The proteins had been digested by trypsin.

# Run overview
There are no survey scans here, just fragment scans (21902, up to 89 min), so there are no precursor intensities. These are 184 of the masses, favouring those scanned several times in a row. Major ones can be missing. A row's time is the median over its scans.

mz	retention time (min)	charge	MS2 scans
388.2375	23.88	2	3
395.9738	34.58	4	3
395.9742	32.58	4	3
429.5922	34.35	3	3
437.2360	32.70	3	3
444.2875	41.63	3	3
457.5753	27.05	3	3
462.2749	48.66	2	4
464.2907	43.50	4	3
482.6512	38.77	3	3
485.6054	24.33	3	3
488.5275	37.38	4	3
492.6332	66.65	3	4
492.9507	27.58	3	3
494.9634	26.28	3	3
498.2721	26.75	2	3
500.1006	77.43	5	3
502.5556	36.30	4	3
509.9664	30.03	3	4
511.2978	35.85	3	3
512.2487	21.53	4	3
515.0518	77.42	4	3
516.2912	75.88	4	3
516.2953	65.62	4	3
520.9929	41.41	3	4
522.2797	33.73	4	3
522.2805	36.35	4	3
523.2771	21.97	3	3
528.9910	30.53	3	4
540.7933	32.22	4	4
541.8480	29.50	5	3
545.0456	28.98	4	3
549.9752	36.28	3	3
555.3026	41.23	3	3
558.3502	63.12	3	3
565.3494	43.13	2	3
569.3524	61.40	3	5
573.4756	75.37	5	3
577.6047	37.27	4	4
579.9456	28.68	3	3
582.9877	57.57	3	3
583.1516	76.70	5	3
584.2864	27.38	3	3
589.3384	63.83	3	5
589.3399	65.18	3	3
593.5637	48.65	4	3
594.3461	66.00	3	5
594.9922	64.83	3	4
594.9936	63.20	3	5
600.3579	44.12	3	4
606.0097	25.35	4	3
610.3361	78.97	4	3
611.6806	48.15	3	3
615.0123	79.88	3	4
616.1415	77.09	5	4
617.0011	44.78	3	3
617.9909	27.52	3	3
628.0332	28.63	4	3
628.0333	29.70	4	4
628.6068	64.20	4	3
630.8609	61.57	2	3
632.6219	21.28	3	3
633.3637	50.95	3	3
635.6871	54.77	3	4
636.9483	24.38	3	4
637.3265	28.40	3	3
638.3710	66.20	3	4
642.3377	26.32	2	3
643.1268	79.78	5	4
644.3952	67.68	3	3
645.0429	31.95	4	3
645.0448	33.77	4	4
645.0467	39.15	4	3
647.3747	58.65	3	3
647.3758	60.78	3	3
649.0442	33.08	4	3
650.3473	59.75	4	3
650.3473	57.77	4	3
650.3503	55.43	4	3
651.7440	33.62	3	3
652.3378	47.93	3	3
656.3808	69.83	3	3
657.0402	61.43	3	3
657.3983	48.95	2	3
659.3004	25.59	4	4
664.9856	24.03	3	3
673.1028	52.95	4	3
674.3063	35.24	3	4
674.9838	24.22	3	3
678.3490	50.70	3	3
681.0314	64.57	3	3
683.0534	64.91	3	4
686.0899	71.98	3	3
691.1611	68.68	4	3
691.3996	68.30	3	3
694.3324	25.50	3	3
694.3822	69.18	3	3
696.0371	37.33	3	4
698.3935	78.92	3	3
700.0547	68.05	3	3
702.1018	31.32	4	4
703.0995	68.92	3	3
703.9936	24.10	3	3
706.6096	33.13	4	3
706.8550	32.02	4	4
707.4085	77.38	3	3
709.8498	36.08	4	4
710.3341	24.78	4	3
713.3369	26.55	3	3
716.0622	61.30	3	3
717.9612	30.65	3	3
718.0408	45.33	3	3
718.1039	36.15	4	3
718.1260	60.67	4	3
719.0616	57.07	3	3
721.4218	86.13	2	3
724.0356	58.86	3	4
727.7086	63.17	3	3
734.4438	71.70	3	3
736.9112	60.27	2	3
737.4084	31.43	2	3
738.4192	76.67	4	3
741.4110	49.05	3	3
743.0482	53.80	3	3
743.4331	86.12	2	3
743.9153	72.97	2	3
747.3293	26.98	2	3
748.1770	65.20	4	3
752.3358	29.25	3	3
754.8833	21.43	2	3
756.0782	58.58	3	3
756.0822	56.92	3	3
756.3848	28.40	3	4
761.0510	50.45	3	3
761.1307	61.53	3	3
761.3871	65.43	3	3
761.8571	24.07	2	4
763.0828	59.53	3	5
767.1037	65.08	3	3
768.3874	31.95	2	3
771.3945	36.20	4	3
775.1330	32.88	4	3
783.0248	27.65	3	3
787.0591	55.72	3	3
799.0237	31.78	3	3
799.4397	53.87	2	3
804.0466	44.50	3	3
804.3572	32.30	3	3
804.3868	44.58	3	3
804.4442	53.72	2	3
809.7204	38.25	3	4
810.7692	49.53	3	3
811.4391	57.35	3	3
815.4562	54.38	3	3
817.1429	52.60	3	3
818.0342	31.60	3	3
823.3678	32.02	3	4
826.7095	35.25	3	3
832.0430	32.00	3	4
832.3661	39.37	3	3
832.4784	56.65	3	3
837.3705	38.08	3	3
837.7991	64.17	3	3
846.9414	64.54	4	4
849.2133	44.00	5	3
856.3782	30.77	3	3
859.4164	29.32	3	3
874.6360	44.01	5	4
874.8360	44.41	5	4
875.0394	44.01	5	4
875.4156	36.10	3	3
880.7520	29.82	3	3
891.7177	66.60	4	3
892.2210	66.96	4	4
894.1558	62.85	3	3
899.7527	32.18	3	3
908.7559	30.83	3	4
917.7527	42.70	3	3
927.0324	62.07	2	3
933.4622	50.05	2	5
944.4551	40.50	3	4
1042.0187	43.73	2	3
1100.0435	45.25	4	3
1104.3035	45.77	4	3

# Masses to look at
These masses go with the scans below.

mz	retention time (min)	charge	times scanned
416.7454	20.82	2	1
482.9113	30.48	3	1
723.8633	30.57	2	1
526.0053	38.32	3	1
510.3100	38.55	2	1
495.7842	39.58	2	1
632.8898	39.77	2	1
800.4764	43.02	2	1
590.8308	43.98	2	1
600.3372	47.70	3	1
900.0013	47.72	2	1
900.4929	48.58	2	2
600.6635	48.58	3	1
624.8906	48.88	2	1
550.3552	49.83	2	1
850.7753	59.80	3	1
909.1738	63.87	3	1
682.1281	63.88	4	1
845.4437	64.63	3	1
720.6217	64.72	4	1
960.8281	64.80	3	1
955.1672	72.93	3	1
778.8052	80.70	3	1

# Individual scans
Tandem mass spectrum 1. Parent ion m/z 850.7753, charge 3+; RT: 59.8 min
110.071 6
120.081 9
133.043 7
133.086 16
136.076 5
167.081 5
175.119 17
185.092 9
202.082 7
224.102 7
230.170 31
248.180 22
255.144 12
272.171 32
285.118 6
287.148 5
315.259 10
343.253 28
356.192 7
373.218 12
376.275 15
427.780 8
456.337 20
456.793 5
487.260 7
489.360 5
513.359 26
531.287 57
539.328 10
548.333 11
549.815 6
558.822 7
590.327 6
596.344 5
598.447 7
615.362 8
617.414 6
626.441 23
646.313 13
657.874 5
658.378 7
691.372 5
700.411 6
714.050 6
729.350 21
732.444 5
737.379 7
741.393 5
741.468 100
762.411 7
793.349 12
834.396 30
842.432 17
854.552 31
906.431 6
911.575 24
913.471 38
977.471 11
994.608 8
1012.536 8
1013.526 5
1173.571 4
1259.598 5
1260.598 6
Call: [TMT6plex]-IIGIDLGTTNSC[Carbamidomethyl]VAIM[Oxidation]DGTTPR
Match probability: 99%
Annotated peaks: 133.04 imm. C(cam), 175.12 y1, 202.08 internal NS, 230.17 intact tag, 255.14 y2-NH3, 272.17 y2, 315.26 a1, 343.25 b1, 356.19 y3-NH3, 373.22 y3, 456.34 b2, 513.36 b3, 531.29 y5, 598.45 a4, 626.44 b4, 646.31 y6, 729.35 y7-CH4SO, 741.47 b5, 793.35 y7, 842.43 y8-CH4SO, 854.55 b6, 906.43 y8, 911.58 b7, 913.47 y9-CH4SO, 977.47 y9, 994.61 b8-H2O, 1012.54 y10-CH4SO, 1259.60 y12-CH4SO, 1260.60 y12-CH4SO isotope

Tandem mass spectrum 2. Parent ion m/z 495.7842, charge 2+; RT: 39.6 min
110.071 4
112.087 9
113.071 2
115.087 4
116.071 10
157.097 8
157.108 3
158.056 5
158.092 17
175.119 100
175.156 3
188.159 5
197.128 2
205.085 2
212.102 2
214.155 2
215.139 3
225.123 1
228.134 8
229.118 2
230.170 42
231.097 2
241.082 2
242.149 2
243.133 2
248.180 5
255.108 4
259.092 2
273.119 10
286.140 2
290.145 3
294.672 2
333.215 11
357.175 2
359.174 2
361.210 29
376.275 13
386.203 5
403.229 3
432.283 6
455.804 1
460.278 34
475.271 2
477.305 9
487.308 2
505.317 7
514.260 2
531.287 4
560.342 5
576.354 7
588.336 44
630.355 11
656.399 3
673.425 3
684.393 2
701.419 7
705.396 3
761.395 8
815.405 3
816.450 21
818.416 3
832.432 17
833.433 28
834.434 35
Call: [TMT6plex]-MVAAVDR
Match probability: 70%
Annotated peaks: 112.09 imm. R-NH3, 157.11 y1-H2O, 158.09 y1-NH3, 175.12 y1, 230.17 intact tag, 242.15 internal VAA, 273.12 y2-NH3, 286.14 internal AVD, 290.15 y2, 333.22 a1, 357.18 internal AAVD, 361.21 b1, 432.28 a2, 460.28 b2, 514.26 y5-NH3, 531.29 y5, 630.36 y6, 673.43 a5, 701.42 b5, 816.45 b6

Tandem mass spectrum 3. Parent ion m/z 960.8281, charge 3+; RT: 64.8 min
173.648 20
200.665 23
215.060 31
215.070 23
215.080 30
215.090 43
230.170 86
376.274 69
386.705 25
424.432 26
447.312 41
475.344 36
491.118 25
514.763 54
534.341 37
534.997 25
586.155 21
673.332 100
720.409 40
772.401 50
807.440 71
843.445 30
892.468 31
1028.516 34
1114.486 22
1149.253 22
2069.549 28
Call: [TMT6plex]-AEAGDVANAILDGTDAVM[Oxidation]LSGESAK[TMT6plex] isolated at M+1
Match probability: 45%
Could also be: [TMT6plex]-AEAGDVANAIIDGTDAVM[Oxidation]LSGESAK[TMT6plex] isolated at M+1 (45%)
These differ only by I and L, which have the same mass.
Annotated peaks (top candidate): 230.17 intact tag, 376.27 y1, 447.31 y2, 534.34 y3, 673.33 b5, 720.41 y5, 772.40 b6, 807.44 y6, 843.45 b7, 1028.52 b9

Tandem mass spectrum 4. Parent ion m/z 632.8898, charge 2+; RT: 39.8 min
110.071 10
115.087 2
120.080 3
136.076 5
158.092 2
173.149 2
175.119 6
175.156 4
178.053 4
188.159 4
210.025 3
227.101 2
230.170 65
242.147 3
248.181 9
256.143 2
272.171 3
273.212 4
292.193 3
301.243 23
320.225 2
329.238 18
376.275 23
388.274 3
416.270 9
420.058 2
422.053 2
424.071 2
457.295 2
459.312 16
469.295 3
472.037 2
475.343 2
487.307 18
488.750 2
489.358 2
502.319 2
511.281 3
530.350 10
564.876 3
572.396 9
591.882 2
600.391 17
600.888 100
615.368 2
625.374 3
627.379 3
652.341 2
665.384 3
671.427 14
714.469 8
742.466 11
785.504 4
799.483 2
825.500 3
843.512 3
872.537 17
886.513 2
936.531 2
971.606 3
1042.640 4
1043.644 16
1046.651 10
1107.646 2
Call: [TMT6plex]-VSAIAAM[Oxidation]K[TMT6plex]
Match probability: 99%
Annotated peaks: 230.17 intact tag, 301.24 a1, 329.24 b1, 376.28 y1, 388.27 a2, 416.27 b2, 459.31 a3, 469.30 b3-H2O, 487.31 b3, 530.35 y3-CH4SO, 572.40 a4, 600.39 b4, 600.89 precursor-CH4SO++, 665.38 y4, 671.43 b5, 714.47 a6, 742.47 b6, 785.50 y6-CH4SO, 825.50 b7-CH4SO, 872.54 y7-CH4SO, 936.53 y7

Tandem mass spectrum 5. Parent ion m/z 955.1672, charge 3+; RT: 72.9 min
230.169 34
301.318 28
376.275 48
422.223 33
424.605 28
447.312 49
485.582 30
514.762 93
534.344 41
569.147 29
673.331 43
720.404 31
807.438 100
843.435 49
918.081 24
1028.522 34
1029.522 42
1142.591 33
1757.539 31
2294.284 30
Call: [TMT6plex]-AEAGDVANAILDGTDAVMLSGESAK[TMT6plex]
Match probability: 45%
Could also be: [TMT6plex]-AEAGDVANAIIDGTDAVMLSGESAK[TMT6plex] (45%)
These differ only by I and L, which have the same mass.
Annotated peaks (top candidate): 230.17 intact tag, 376.28 y1, 447.31 y2, 534.34 y3, 673.33 b5, 720.40 y5, 807.44 y6, 843.44 b7, 1028.52 b9, 1029.52 b9 isotope

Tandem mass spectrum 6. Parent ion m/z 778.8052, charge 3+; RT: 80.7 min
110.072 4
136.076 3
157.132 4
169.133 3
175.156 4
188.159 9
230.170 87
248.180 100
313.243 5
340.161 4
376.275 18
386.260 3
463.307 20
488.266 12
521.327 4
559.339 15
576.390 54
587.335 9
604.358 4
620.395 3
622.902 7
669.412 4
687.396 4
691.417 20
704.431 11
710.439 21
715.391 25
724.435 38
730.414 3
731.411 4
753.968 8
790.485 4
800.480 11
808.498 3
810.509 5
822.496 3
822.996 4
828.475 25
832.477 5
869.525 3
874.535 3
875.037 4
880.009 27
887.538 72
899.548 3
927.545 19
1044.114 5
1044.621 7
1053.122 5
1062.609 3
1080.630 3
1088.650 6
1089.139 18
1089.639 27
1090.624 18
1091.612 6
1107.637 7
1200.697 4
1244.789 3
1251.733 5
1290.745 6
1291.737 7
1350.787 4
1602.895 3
Call: [TMT6plex]-GGGSVQIVYK[TMT6plex]PVDLSK[TMT6plex]
Match probability: 99%
Annotated peaks: 136.08 imm. Y, 230.17 intact tag, 376.28 y1, 463.31 y2, 488.27 b4, 521.33 internal YK[TMT6plex], 559.34 a5, 576.39 y3, 587.34 b5, 620.40 internal VYK[TMT6plex], 622.90 y7++, 669.41 internal K[TMT6plex]PVD, 687.40 a6, 691.42 y4, 704.43 y8++, 715.39 b6, 724.44 b10++, 753.97 y9++, 790.49 y5, 800.48 a7, 810.51 y10++, 822.50 b12++, 823.00 b12++ isotope, 828.48 b7, 869.53 y6-H2O, 874.54 y11++, 875.04 y11++ isotope, 880.01 b13++, 887.54 y6, 899.55 a8, 927.55 b8, 1244.79 y7

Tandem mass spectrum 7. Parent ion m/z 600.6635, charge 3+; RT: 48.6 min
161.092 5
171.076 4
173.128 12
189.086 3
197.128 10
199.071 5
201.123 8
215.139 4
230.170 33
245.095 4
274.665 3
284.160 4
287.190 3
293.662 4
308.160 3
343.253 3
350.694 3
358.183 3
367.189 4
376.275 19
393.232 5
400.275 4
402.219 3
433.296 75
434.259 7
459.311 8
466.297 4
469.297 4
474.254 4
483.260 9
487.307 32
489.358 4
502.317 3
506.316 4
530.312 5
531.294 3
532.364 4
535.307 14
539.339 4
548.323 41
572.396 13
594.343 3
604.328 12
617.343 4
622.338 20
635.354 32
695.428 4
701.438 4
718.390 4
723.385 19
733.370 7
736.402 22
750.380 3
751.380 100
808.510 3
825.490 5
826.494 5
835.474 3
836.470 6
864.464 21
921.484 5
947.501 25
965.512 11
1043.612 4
Call: [TMT6plex]-GFTSEITVTSN[Deamidated]GK[TMT6plex]
Match probability: 99%
Annotated peaks: 161.09 internal TS-CO, 171.08 internal TS-H2O, 173.13 internal TV-CO, 189.09 internal TS, 197.13 internal IT-H2O, 201.12 internal TV, 215.14 internal IT, 230.17 intact tag, 274.67 y3++, 287.19 b1, 376.28 y1, 433.30 y2, 434.26 b2, 530.31 y3-H2O, 531.29 y3-NH3, 535.31 b3, 548.32 y3, 594.34 a4, 604.33 b4-H2O, 617.34 y4-H2O, 622.34 b4, 635.35 y4, 718.39 y5-H2O, 723.39 a5, 733.37 b5-H2O, 736.40 y5, 751.38 b5, 835.47 y6, 836.47 a6, 864.46 b6, 947.50 b7-H2O, 965.51 b7

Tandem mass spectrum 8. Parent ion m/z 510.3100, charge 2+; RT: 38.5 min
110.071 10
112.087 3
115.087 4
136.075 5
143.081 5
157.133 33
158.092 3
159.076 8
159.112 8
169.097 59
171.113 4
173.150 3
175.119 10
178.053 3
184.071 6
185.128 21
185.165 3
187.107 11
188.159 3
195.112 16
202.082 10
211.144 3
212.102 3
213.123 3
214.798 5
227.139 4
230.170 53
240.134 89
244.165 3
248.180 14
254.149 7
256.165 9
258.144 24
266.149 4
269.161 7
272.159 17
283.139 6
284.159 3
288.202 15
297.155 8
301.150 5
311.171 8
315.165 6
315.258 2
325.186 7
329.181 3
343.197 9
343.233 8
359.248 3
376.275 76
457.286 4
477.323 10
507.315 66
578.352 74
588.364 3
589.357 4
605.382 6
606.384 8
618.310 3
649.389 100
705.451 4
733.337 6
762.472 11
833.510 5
Call: VSAIAAMK[TMT6plex]
Match probability: 99%
Annotated peaks: 115.09 internal AA-CO, 143.08 internal AA, 157.13 internal AI-CO, 159.08 internal SA, 159.11 a2, 169.10 b2-H2O, 185.13 internal AI, 187.11 b2, 230.17 intact tag, 240.13 b3-H2O, 254.15 internal SAI-H2O, 256.17 internal AIA, 258.14 b3, 272.16 internal SAI, 343.20 internal SAIA, 359.25 y1-NH3, 376.28 y1, 507.32 y2, 578.35 y3, 649.39 y4, 762.47 y5, 833.51 y6

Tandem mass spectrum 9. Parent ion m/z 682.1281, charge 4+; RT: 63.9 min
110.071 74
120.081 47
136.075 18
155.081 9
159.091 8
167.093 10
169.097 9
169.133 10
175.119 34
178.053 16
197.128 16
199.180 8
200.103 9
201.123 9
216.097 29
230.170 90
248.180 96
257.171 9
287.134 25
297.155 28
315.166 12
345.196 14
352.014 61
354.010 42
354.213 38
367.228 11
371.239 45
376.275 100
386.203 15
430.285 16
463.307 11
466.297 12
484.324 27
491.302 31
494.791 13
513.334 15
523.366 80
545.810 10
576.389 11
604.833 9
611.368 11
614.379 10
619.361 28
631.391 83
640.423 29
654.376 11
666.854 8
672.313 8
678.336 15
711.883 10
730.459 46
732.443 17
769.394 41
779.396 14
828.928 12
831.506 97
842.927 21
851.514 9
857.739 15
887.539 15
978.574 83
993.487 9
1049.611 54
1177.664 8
Call: [TMT6plex]-SLPIPNHYGVDDFPVIIQDK[TMT6plex]
Match probability: 98%
Annotated peaks: 110.07 imm. H, 120.08 imm. F, 136.08 imm. Y, 230.17 intact tag, 376.28 y1, 430.29 b2, 491.30 y2, 494.79 b7++, 604.83 b9++, 619.36 y3, 640.42 b4, 711.88 b11++, 732.44 y4, 769.39 b12++, 842.93 b13++, 851.51 b6

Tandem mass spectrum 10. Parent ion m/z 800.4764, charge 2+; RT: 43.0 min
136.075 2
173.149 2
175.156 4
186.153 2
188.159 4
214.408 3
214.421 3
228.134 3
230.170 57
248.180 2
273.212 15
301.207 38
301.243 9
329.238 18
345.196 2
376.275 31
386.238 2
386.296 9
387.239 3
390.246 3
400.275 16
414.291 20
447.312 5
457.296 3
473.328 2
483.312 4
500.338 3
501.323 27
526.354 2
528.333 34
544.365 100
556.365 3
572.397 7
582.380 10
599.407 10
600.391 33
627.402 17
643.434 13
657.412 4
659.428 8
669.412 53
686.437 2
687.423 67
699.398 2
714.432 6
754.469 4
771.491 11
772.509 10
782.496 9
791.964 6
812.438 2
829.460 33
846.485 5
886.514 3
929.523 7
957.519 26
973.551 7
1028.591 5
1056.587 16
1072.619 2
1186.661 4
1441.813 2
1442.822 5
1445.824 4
Call: [TMT6plex]-AINVSDQVPAK[TMT6plex]
Match probability: 99%
Annotated peaks: 228.13 internal IN, 230.17 intact tag, 273.21 a1, 301.21 b1, 376.28 y1, 386.30 a2, 414.29 b2, 447.31 y2, 500.34 a3, 526.35 y3-H2O, 528.33 b3, 544.37 y3, 599.41 a4, 627.40 b4, 643.43 y4, 686.44 a5, 714.43 b5, 754.47 y5-NH3, 771.49 y5, 791.96 precursor-NH3++, 812.44 b6-NH3, 829.46 b6, 886.51 y6, 929.52 a7, 957.52 b7, 973.55 y7, 1028.59 a8, 1056.59 b8, 1072.62 y8, 1186.66 y9

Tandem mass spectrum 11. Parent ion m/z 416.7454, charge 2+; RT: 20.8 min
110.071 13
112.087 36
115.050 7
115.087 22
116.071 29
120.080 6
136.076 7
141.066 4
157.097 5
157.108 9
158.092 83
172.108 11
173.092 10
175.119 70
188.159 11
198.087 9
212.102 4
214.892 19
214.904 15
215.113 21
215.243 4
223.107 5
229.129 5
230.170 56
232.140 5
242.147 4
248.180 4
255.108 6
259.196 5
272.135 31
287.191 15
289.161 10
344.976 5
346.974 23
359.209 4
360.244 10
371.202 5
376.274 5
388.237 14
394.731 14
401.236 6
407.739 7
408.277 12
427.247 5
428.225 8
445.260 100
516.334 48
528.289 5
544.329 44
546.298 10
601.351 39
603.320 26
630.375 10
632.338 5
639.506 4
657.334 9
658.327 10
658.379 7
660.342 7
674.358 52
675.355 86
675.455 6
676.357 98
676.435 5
Call: [TMT6plex]-GTGVGGR
Match probability: 98%
Annotated peaks: 112.09 imm. R-NH3, 115.05 internal GG, 157.10 internal GV, 157.11 y1-H2O, 158.09 y1-NH3, 175.12 y1, 215.11 y2-NH3, 230.17 intact tag, 232.14 y2, 259.20 a1, 272.14 y3-NH3, 287.19 b1, 289.16 y3, 360.24 a2, 371.20 y4-NH3, 388.24 b2, 407.74 precursor-H2O++, 427.25 b3-H2O, 428.23 y5-NH3, 445.26 b3, 516.33 a4, 528.29 y6-H2O, 544.33 b4, 546.30 y6, 601.35 b5

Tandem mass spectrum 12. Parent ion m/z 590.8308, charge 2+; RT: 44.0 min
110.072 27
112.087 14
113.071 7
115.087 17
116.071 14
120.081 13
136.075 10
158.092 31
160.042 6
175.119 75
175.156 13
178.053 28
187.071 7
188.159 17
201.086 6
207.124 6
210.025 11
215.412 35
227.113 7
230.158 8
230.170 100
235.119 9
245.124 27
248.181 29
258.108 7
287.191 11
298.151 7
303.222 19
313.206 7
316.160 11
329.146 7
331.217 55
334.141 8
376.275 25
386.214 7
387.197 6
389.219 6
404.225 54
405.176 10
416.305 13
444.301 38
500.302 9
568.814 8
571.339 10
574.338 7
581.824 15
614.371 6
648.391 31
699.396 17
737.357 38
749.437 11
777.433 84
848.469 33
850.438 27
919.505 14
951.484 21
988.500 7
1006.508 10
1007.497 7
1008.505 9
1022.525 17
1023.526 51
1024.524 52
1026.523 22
Call: [TMT6plex]-TIFGEAASR
Match probability: 99%
Annotated peaks: 112.09 imm. R-NH3, 120.08 imm. F, 158.09 y1-NH3, 175.12 y1, 187.07 internal GE, 201.09 internal EA, 230.17 intact tag, 245.12 y2-NH3, 258.11 internal GEA, 303.22 a1, 316.16 y3-NH3, 329.15 internal GEAA, 331.22 b1, 334.14 internal FGE, 386.21 y4-H2O, 387.20 y4-NH3, 404.23 y4, 405.18 internal FGEA, 416.31 a2, 444.30 b2, 581.82 precursor-H2O++, 648.39 b4, 737.36 y7, 749.44 a5, 777.43 b5, 848.47 b6, 850.44 y8, 919.51 b7

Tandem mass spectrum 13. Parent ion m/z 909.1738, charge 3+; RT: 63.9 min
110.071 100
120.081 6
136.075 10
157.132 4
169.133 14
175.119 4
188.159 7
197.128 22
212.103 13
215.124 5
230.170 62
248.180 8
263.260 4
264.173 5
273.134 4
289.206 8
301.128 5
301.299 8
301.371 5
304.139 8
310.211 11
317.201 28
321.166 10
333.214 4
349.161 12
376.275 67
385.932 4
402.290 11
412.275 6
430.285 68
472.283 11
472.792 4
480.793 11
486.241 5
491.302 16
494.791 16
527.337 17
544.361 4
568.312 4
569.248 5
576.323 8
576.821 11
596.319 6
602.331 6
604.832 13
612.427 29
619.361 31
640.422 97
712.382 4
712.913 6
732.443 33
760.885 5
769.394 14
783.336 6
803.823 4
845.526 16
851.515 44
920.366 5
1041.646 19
The same neutral mass as scan 9, at another charge and at about the same time. The peaks in common include scan 9's b6, b7++, b9++, b12++, y1, y2, y3 and y4.
Call: [TMT6plex]-SLPIPNHYGVDDFPVIIQDK[TMT6plex]
Match probability: 99%
Annotated peaks: 110.07 imm. H, 120.08 imm. F, 136.08 imm. Y, 169.13 internal PV-CO, 197.13 internal PV, 212.10 internal PN, 230.17 intact tag, 273.13 internal HY-CO, 289.21 a1, 301.13 internal HY, 310.21 internal PVI, 317.20 b1, 349.16 internal PNH, 376.28 y1, 402.29 a2, 412.28 b2-H2O, 430.29 b2, 491.30 y2, 494.79 b7++, 527.34 b3, 569.25 internal PNHYG, 576.32 b8++, 576.82 b8++ isotope, 596.32 b9-NH3++, 602.33 y3-NH3, 604.83 b9++, 612.43 a4, 619.36 y3, 640.42 b4, 732.44 y4, 760.89 b12-NH3++, 769.39 b12++, 845.53 y5, 851.52 b6, 1041.65 y7

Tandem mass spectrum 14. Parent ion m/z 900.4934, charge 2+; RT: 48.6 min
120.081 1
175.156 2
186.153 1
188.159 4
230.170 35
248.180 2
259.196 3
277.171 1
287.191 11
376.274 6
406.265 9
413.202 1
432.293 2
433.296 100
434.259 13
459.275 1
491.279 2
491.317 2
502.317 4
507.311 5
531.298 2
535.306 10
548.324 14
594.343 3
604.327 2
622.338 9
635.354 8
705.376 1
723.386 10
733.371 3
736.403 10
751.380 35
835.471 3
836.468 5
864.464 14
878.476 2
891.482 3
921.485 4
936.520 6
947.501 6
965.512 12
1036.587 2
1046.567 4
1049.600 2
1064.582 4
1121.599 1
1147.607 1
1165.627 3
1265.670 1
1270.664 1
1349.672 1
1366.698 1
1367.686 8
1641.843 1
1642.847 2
The same neutral mass as scan 7, in a different charge state and at about the same time. Recurring here: scan 7's b6, b7, y1, y2, y3, y4, y5 and y6.
Call: [TMT6plex]-GFTSEITVTSN[Deamidated]GK[TMT6plex]
Match probability: 99%
Annotated peaks: 120.08 imm. F, 230.17 intact tag, 259.20 a1, 287.19 b1, 376.27 y1, 406.27 a2, 433.30 y2, 434.26 b2, 507.31 a3, 531.30 y3-NH3, 535.31 b3, 548.32 y3, 594.34 a4, 604.33 b4-H2O, 622.34 b4, 635.35 y4, 723.39 a5, 733.37 b5-H2O, 736.40 y5, 751.38 b5, 835.47 y6, 836.47 a6, 864.46 b6, 891.48 precursor-H2O++, 936.52 y7, 947.50 b7-H2O, 965.51 b7, 1036.59 a8, 1046.57 b8-H2O, 1049.60 y8, 1064.58 b8, 1147.61 b9-H2O, 1165.63 b9, 1265.67 y10, 1349.67 b11-H2O, 1367.69 b11

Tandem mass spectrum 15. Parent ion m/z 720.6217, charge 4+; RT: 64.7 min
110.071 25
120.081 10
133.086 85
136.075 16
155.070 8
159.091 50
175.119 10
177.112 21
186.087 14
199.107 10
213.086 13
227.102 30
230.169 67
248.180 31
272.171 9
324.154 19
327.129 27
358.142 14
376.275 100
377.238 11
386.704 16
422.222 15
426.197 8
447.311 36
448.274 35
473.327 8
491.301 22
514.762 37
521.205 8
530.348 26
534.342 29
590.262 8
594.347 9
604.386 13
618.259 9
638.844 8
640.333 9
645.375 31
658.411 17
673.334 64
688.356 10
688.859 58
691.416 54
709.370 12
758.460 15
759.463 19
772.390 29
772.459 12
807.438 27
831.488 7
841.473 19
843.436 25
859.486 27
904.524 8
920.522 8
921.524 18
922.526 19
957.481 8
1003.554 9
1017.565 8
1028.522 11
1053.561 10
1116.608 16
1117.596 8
Call: [TMT6plex]-AEAGDVANAILDGTDAVM[Oxidation]LSGESAK[TMT6plex]
Match probability: 45%
Could also be: [TMT6plex]-AEAGDVANAIIDGTDAVM[Oxidation]LSGESAK[TMT6plex] (45%)
These differ only by I and L, which have the same mass.
Annotated peaks (top candidate): 230.17 intact tag, 376.28 y1, 447.31 y2, 534.34 y3, 645.38 y4-H2O, 673.33 b5, 807.44 y6, 843.44 b7, 920.52 y7, 957.48 b8, 1003.55 y8-CH4SO, 1028.52 b9
Likely also present: [TMT6plex]-FAPLNSWPDNVSLDK[TMT6plex], charge 3, m/z 721.06; its peaks: 448.27 b2, 491.30 y2, 604.39 y3, 658.41 b4, 691.42 y4, 859.49 b6, 904.52 y6, 1116.61 y8

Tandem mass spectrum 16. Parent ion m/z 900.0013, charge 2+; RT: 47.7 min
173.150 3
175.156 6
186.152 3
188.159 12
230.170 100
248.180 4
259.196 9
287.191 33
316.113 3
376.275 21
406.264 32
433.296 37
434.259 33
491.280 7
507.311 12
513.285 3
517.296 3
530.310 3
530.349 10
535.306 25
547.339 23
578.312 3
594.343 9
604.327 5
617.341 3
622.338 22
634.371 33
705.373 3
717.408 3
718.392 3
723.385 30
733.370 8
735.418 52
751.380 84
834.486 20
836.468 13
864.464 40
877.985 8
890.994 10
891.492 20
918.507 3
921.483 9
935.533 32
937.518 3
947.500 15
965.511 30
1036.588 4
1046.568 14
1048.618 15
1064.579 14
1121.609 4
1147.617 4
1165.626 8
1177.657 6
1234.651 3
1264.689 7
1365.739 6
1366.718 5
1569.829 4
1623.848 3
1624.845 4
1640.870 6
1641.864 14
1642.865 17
Compared with scan 7, this peptide measures about 0.98 Da lighter. Recurring here: that scan's b2, b3, b4, b5, b6, b7, y1 and y2. Shifted by that mass: that scan's y3 to 547.34, y4 to 634.37, y5 to 735.42, y6 to 834.49.
Call: [TMT6plex]-GFTSEITVTSNGK[TMT6plex]
Match probability: 99%
Annotated peaks: 230.17 intact tag, 259.20 a1, 287.19 b1, 376.28 y1, 406.26 a2, 433.30 y2, 434.26 b2, 507.31 a3, 517.30 b3-H2O, 530.31 y3-NH3, 535.31 b3, 547.34 y3, 594.34 a4, 604.33 b4-H2O, 617.34 y4-NH3, 622.34 b4, 634.37 y4, 717.41 y5-H2O, 718.39 y5-NH3, 723.39 a5, 733.37 b5-H2O, 735.42 y5, 751.38 b5, 834.49 y6, 836.47 a6, 864.46 b6, 890.99 precursor-H2O++, 891.49 precursor-NH3++, 918.51 y7-NH3, 935.53 y7, 937.52 a7, 947.50 b7-H2O, 965.51 b7, 1036.59 a8, 1046.57 b8-H2O, 1048.62 y8, 1064.58 b8, 1147.62 b9-H2O, 1165.63 b9, 1177.66 y9, 1234.65 b10-H2O, 1264.69 y10, 1365.74 y11

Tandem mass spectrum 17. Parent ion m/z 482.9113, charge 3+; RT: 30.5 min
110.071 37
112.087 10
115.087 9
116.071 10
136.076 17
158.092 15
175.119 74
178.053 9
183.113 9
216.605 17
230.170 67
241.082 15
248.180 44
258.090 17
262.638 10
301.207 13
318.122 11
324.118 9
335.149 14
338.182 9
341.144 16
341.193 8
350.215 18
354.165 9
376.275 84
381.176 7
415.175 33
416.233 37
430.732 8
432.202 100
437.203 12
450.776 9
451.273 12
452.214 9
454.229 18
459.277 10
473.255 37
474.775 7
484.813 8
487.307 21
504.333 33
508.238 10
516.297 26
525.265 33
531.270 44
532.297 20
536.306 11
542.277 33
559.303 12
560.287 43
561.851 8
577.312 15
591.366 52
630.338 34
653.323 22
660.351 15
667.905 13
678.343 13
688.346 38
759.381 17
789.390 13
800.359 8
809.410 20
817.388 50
Call: [TMT6plex]-ADGSQEVVPC[Carbamidomethyl]R
Match probability: 99%
Annotated peaks: 112.09 imm. R-NH3, 158.09 y1-NH3, 175.12 y1, 216.61 y3++, 230.17 intact tag, 258.09 internal PC[Carbamidomethyl], 301.21 b1, 318.12 y2-NH3, 335.15 y2, 415.18 y3-NH3, 416.23 b2, 432.20 y3, 473.26 b3, 531.27 y4, 542.28 b4-H2O, 560.29 b4, 630.34 y5, 660.35 a5, 688.35 b5, 759.38 y6, 789.39 a6, 800.36 b6-NH3, 817.39 b6

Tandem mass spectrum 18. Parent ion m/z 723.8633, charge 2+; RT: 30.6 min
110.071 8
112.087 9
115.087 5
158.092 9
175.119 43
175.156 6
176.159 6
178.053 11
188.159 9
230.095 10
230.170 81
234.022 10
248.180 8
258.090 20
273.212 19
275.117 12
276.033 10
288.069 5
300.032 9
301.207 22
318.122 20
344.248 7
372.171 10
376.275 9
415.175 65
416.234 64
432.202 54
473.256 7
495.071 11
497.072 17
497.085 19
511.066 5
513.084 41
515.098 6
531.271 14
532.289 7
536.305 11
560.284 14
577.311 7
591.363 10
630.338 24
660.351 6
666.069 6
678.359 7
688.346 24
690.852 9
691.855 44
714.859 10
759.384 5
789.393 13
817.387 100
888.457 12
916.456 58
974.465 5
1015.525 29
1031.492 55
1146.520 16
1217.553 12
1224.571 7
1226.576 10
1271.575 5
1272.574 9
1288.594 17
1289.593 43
The same neutral mass as scan 17, in a different charge state and at about the same time. Recurring here: scan 17's b4, b5, b6, y1, y3, y4, y5 and y6.
Call: [TMT6plex]-ADGSQEVVPC[Carbamidomethyl]R
Match probability: 99%
Annotated peaks: 112.09 imm. R-NH3, 158.09 y1-NH3, 175.12 y1, 230.10 internal PC[Carbamidomethyl]-CO, 230.17 intact tag, 258.09 internal PC[Carbamidomethyl], 273.21 a1, 301.21 b1, 318.12 y2-NH3, 415.18 y3-NH3, 416.23 b2, 432.20 y3, 473.26 b3, 531.27 y4, 532.29 a4, 560.28 b4, 630.34 y5, 660.35 a5, 688.35 b5, 714.86 precursor-H2O++, 759.38 y6, 789.39 a6, 817.39 b6, 888.46 a7, 916.46 b7, 974.47 y8, 1015.53 b8, 1031.49 y9, 1146.52 y10

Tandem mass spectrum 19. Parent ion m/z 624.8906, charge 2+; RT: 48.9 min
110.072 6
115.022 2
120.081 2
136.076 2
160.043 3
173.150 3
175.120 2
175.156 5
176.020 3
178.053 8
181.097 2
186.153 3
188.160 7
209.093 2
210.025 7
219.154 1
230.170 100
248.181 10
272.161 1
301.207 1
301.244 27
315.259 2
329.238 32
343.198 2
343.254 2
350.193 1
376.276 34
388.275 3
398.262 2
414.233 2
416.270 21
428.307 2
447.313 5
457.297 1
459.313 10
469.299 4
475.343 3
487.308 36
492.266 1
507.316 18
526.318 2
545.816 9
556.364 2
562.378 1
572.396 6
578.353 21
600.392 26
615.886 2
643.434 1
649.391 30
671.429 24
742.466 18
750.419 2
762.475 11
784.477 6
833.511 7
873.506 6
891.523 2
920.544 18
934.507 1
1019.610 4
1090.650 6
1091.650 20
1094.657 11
Relative to scan 8, the neutral mass is about 229.16 Da heavier. The peaks in common include scan 8's y1, y2, y3, y4, y5 and y6. Shifted by that mass: that scan's b2 to 416.27, b3 to 487.31.
Call: [TMT6plex]-VSAIAAMK[TMT6plex]
Match probability: 99%
Annotated peaks: 230.17 intact tag, 272.16 internal SAI, 301.24 a1, 329.24 b1, 343.20 internal SAIA, 376.28 y1, 388.28 a2, 398.26 b2-H2O, 416.27 b2, 459.31 a3, 469.30 b3-H2O, 487.31 b3, 507.32 y2, 572.40 a4, 578.35 y3, 600.39 b4, 615.89 precursor-H2O++, 643.43 a5, 649.39 y4, 671.43 b5, 742.47 b6, 762.48 y5, 833.51 y6, 873.51 b7, 920.54 y7

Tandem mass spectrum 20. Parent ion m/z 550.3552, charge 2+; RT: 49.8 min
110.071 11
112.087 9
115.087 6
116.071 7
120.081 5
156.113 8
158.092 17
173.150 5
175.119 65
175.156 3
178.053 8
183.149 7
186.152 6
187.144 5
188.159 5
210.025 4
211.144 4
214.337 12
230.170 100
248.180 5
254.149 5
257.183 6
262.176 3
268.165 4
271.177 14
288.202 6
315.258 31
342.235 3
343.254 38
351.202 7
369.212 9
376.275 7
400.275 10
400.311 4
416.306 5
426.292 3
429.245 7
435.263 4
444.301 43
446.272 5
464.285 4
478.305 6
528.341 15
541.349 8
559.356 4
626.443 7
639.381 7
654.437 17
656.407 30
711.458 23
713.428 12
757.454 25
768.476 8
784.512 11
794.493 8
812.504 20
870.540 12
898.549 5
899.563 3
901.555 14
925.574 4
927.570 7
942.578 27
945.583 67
Call: [TMT6plex]-ITPLGTLR
Match probability: 99%
Annotated peaks: 112.09 imm. R-NH3, 158.09 y1-NH3, 175.12 y1, 183.15 internal PL-CO, 211.14 internal PL, 230.17 intact tag, 268.17 internal PLG, 271.18 y2-NH3, 288.20 y2, 315.26 a1, 343.25 b1, 369.21 internal TPLG, 416.31 a2, 426.29 b2-H2O, 429.25 y4-NH3, 444.30 b2, 446.27 y4, 541.35 b3, 559.36 y5, 626.44 a4, 639.38 y6-NH3, 654.44 b4, 656.41 y6, 711.46 b5, 757.45 y7, 784.51 a6, 794.49 b6-H2O, 812.50 b6

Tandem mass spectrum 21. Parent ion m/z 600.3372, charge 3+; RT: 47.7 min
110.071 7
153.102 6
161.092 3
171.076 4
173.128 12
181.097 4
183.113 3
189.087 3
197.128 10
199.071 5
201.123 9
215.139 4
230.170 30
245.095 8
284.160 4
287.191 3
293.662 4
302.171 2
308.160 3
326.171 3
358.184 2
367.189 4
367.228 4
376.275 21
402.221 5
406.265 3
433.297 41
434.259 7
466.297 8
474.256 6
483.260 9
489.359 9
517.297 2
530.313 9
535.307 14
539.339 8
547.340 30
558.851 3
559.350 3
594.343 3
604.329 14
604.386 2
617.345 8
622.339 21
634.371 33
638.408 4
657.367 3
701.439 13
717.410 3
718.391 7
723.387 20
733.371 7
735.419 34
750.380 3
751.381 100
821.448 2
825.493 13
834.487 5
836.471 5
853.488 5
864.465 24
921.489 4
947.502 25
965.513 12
Same neutral mass as scan 16, at another charge and at about the same time. Recurring here: scan 16's b6, b7, y1, y2, y3, y4, y5 and y6.
Call: [TMT6plex]-GFTSEITVTSNGK[TMT6plex]
Match probability: 99%
Annotated peaks: 161.09 internal TS-CO, 171.08 internal TS-H2O, 173.13 internal TV-CO, 183.11 internal TV-H2O, 189.09 internal TS, 197.13 internal IT-H2O, 201.12 internal TV, 215.14 internal IT, 230.17 intact tag, 284.16 internal TVT-H2O, 287.19 b1, 302.17 internal TVT, 376.28 y1, 406.27 a2, 433.30 y2, 434.26 b2, 517.30 b3-H2O, 530.31 y3-NH3, 535.31 b3, 547.34 y3, 594.34 a4, 604.33 b4-H2O, 617.35 y4-NH3, 622.34 b4, 634.37 y4, 717.41 y5-H2O, 718.39 y5-NH3, 723.39 a5, 733.37 b5-H2O, 735.42 y5, 751.38 b5, 834.49 y6, 836.47 a6, 864.47 b6, 947.50 b7-H2O, 965.51 b7

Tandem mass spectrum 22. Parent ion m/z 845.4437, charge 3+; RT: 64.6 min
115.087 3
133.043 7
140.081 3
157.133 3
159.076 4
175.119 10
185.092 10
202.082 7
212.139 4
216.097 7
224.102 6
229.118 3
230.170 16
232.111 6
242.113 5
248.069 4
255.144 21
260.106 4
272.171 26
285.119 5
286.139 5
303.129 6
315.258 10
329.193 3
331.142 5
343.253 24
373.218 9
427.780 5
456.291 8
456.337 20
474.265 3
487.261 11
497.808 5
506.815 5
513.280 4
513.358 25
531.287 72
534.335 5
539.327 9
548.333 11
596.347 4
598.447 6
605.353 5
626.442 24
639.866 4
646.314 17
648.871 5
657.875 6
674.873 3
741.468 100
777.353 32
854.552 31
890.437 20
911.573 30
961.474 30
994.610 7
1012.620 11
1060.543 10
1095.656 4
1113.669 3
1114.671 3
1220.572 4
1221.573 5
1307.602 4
Against scan 1, the neutral mass is about 15.99 Da lighter. The peaks in common include scan 1's b5, b6, b7, y1, y2, y3, y5 and y6. Moved by the same mass: that scan's y7 to 777.35, y8 to 890.44, y9 to 961.47.
Call: [TMT6plex]-IIGIDLGTTNSC[Carbamidomethyl]VAIMDGTTPR
Match probability: 99%
Annotated peaks: 133.04 imm. C(cam), 159.08 internal GT, 175.12 y1, 202.08 internal NS, 216.10 internal TN, 229.12 internal ID, 230.17 intact tag, 232.11 internal C[Carbamidomethyl]V-CO, 248.07 internal SC[Carbamidomethyl], 255.14 y2-NH3, 260.11 internal C[Carbamidomethyl]V, 272.17 y2, 285.12 internal TNS-H2O, 286.14 internal GID, 303.13 internal TNS, 315.26 a1, 331.14 internal C[Carbamidomethyl]VA, 343.25 b1, 373.22 y3, 456.34 b2, 474.27 y4, 513.28 y5-H2O, 513.36 b3, 531.29 y5, 598.45 a4, 626.44 b4, 646.31 y6, 741.47 b5, 777.35 y7, 854.55 b6, 890.44 y8, 911.57 b7, 961.47 y9, 994.61 b8-H2O, 1012.62 b8, 1060.54 y10, 1095.66 b9-H2O, 1113.67 b9, 1114.67 b9 isotope, 1220.57 y11, 1221.57 y11 isotope, 1307.60 y12

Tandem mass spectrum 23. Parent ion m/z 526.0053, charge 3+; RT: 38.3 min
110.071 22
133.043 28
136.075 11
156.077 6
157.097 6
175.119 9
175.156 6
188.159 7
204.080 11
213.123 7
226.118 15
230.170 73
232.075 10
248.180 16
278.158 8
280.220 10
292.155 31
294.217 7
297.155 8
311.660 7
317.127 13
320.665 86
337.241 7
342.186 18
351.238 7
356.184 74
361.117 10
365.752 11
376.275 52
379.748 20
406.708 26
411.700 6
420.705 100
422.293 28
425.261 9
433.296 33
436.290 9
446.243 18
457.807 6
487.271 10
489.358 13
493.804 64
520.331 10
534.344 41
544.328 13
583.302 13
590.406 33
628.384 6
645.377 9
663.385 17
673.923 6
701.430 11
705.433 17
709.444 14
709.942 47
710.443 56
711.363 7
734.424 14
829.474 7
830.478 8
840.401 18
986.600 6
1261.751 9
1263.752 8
Call: [TMT6plex]-K[TMT6plex]NGIDTLK[TMT6plex]
Match probability: 99%
Annotated peaks: 230.17 intact tag, 294.22 b1++, 351.24 b2++, 376.28 y1, 379.75 b3++, 436.29 b4++, 489.36 y2, 493.80 b5++, 520.33 precursor-NH3+++, 544.33 b6++, 590.41 y3, 705.43 y4, 986.60 b5

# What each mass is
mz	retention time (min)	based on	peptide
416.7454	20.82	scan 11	[TMT6plex]-GTGVGGR
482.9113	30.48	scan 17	[TMT6plex]-ADGSQEVVPC[Carbamidomethyl]R
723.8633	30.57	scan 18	[TMT6plex]-ADGSQEVVPC[Carbamidomethyl]R
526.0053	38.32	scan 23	[TMT6plex]-K[TMT6plex]NGIDTLK[TMT6plex]
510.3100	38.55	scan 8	VSAIAAMK[TMT6plex]
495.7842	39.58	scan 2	[TMT6plex]-MVAAVDR (uncertain)
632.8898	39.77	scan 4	[TMT6plex]-VSAIAAM[Oxidation]K[TMT6plex]
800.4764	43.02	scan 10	[TMT6plex]-AINVSDQVPAK[TMT6plex]
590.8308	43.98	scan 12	[TMT6plex]-TIFGEAASR
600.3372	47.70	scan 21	[TMT6plex]-GFTSEITVTSNGK[TMT6plex]
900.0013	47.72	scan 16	[TMT6plex]-GFTSEITVTSNGK[TMT6plex]
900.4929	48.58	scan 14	[TMT6plex]-GFTSEITVTSN[Deamidated]GK[TMT6plex]
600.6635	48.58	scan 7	[TMT6plex]-GFTSEITVTSN[Deamidated]GK[TMT6plex]
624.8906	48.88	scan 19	[TMT6plex]-VSAIAAMK[TMT6plex]
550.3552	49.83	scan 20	[TMT6plex]-ITPLGTLR
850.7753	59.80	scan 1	[TMT6plex]-IIGIDLGTTNSC[Carbamidomethyl]VAIM[Oxidation]DGTTPR
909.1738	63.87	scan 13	[TMT6plex]-SLPIPNHYGVDDFPVIIQDK[TMT6plex]
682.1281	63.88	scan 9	[TMT6plex]-SLPIPNHYGVDDFPVIIQDK[TMT6plex]
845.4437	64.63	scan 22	[TMT6plex]-IIGIDLGTTNSC[Carbamidomethyl]VAIMDGTTPR
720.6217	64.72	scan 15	[TMT6plex]-AEAGDVANAILDGTDAVM[Oxidation]LSGESAK[TMT6plex] (I or L uncertain)
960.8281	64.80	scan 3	[TMT6plex]-AEAGDVANAILDGTDAVM[Oxidation]LSGESAK[TMT6plex] isolated at M+1 (I or L uncertain)
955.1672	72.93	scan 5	[TMT6plex]-AEAGDVANAILDGTDAVMLSGESAK[TMT6plex] (I or L uncertain)
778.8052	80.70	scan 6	[TMT6plex]-GGGSVQIVYK[TMT6plex]PVDLSK[TMT6plex]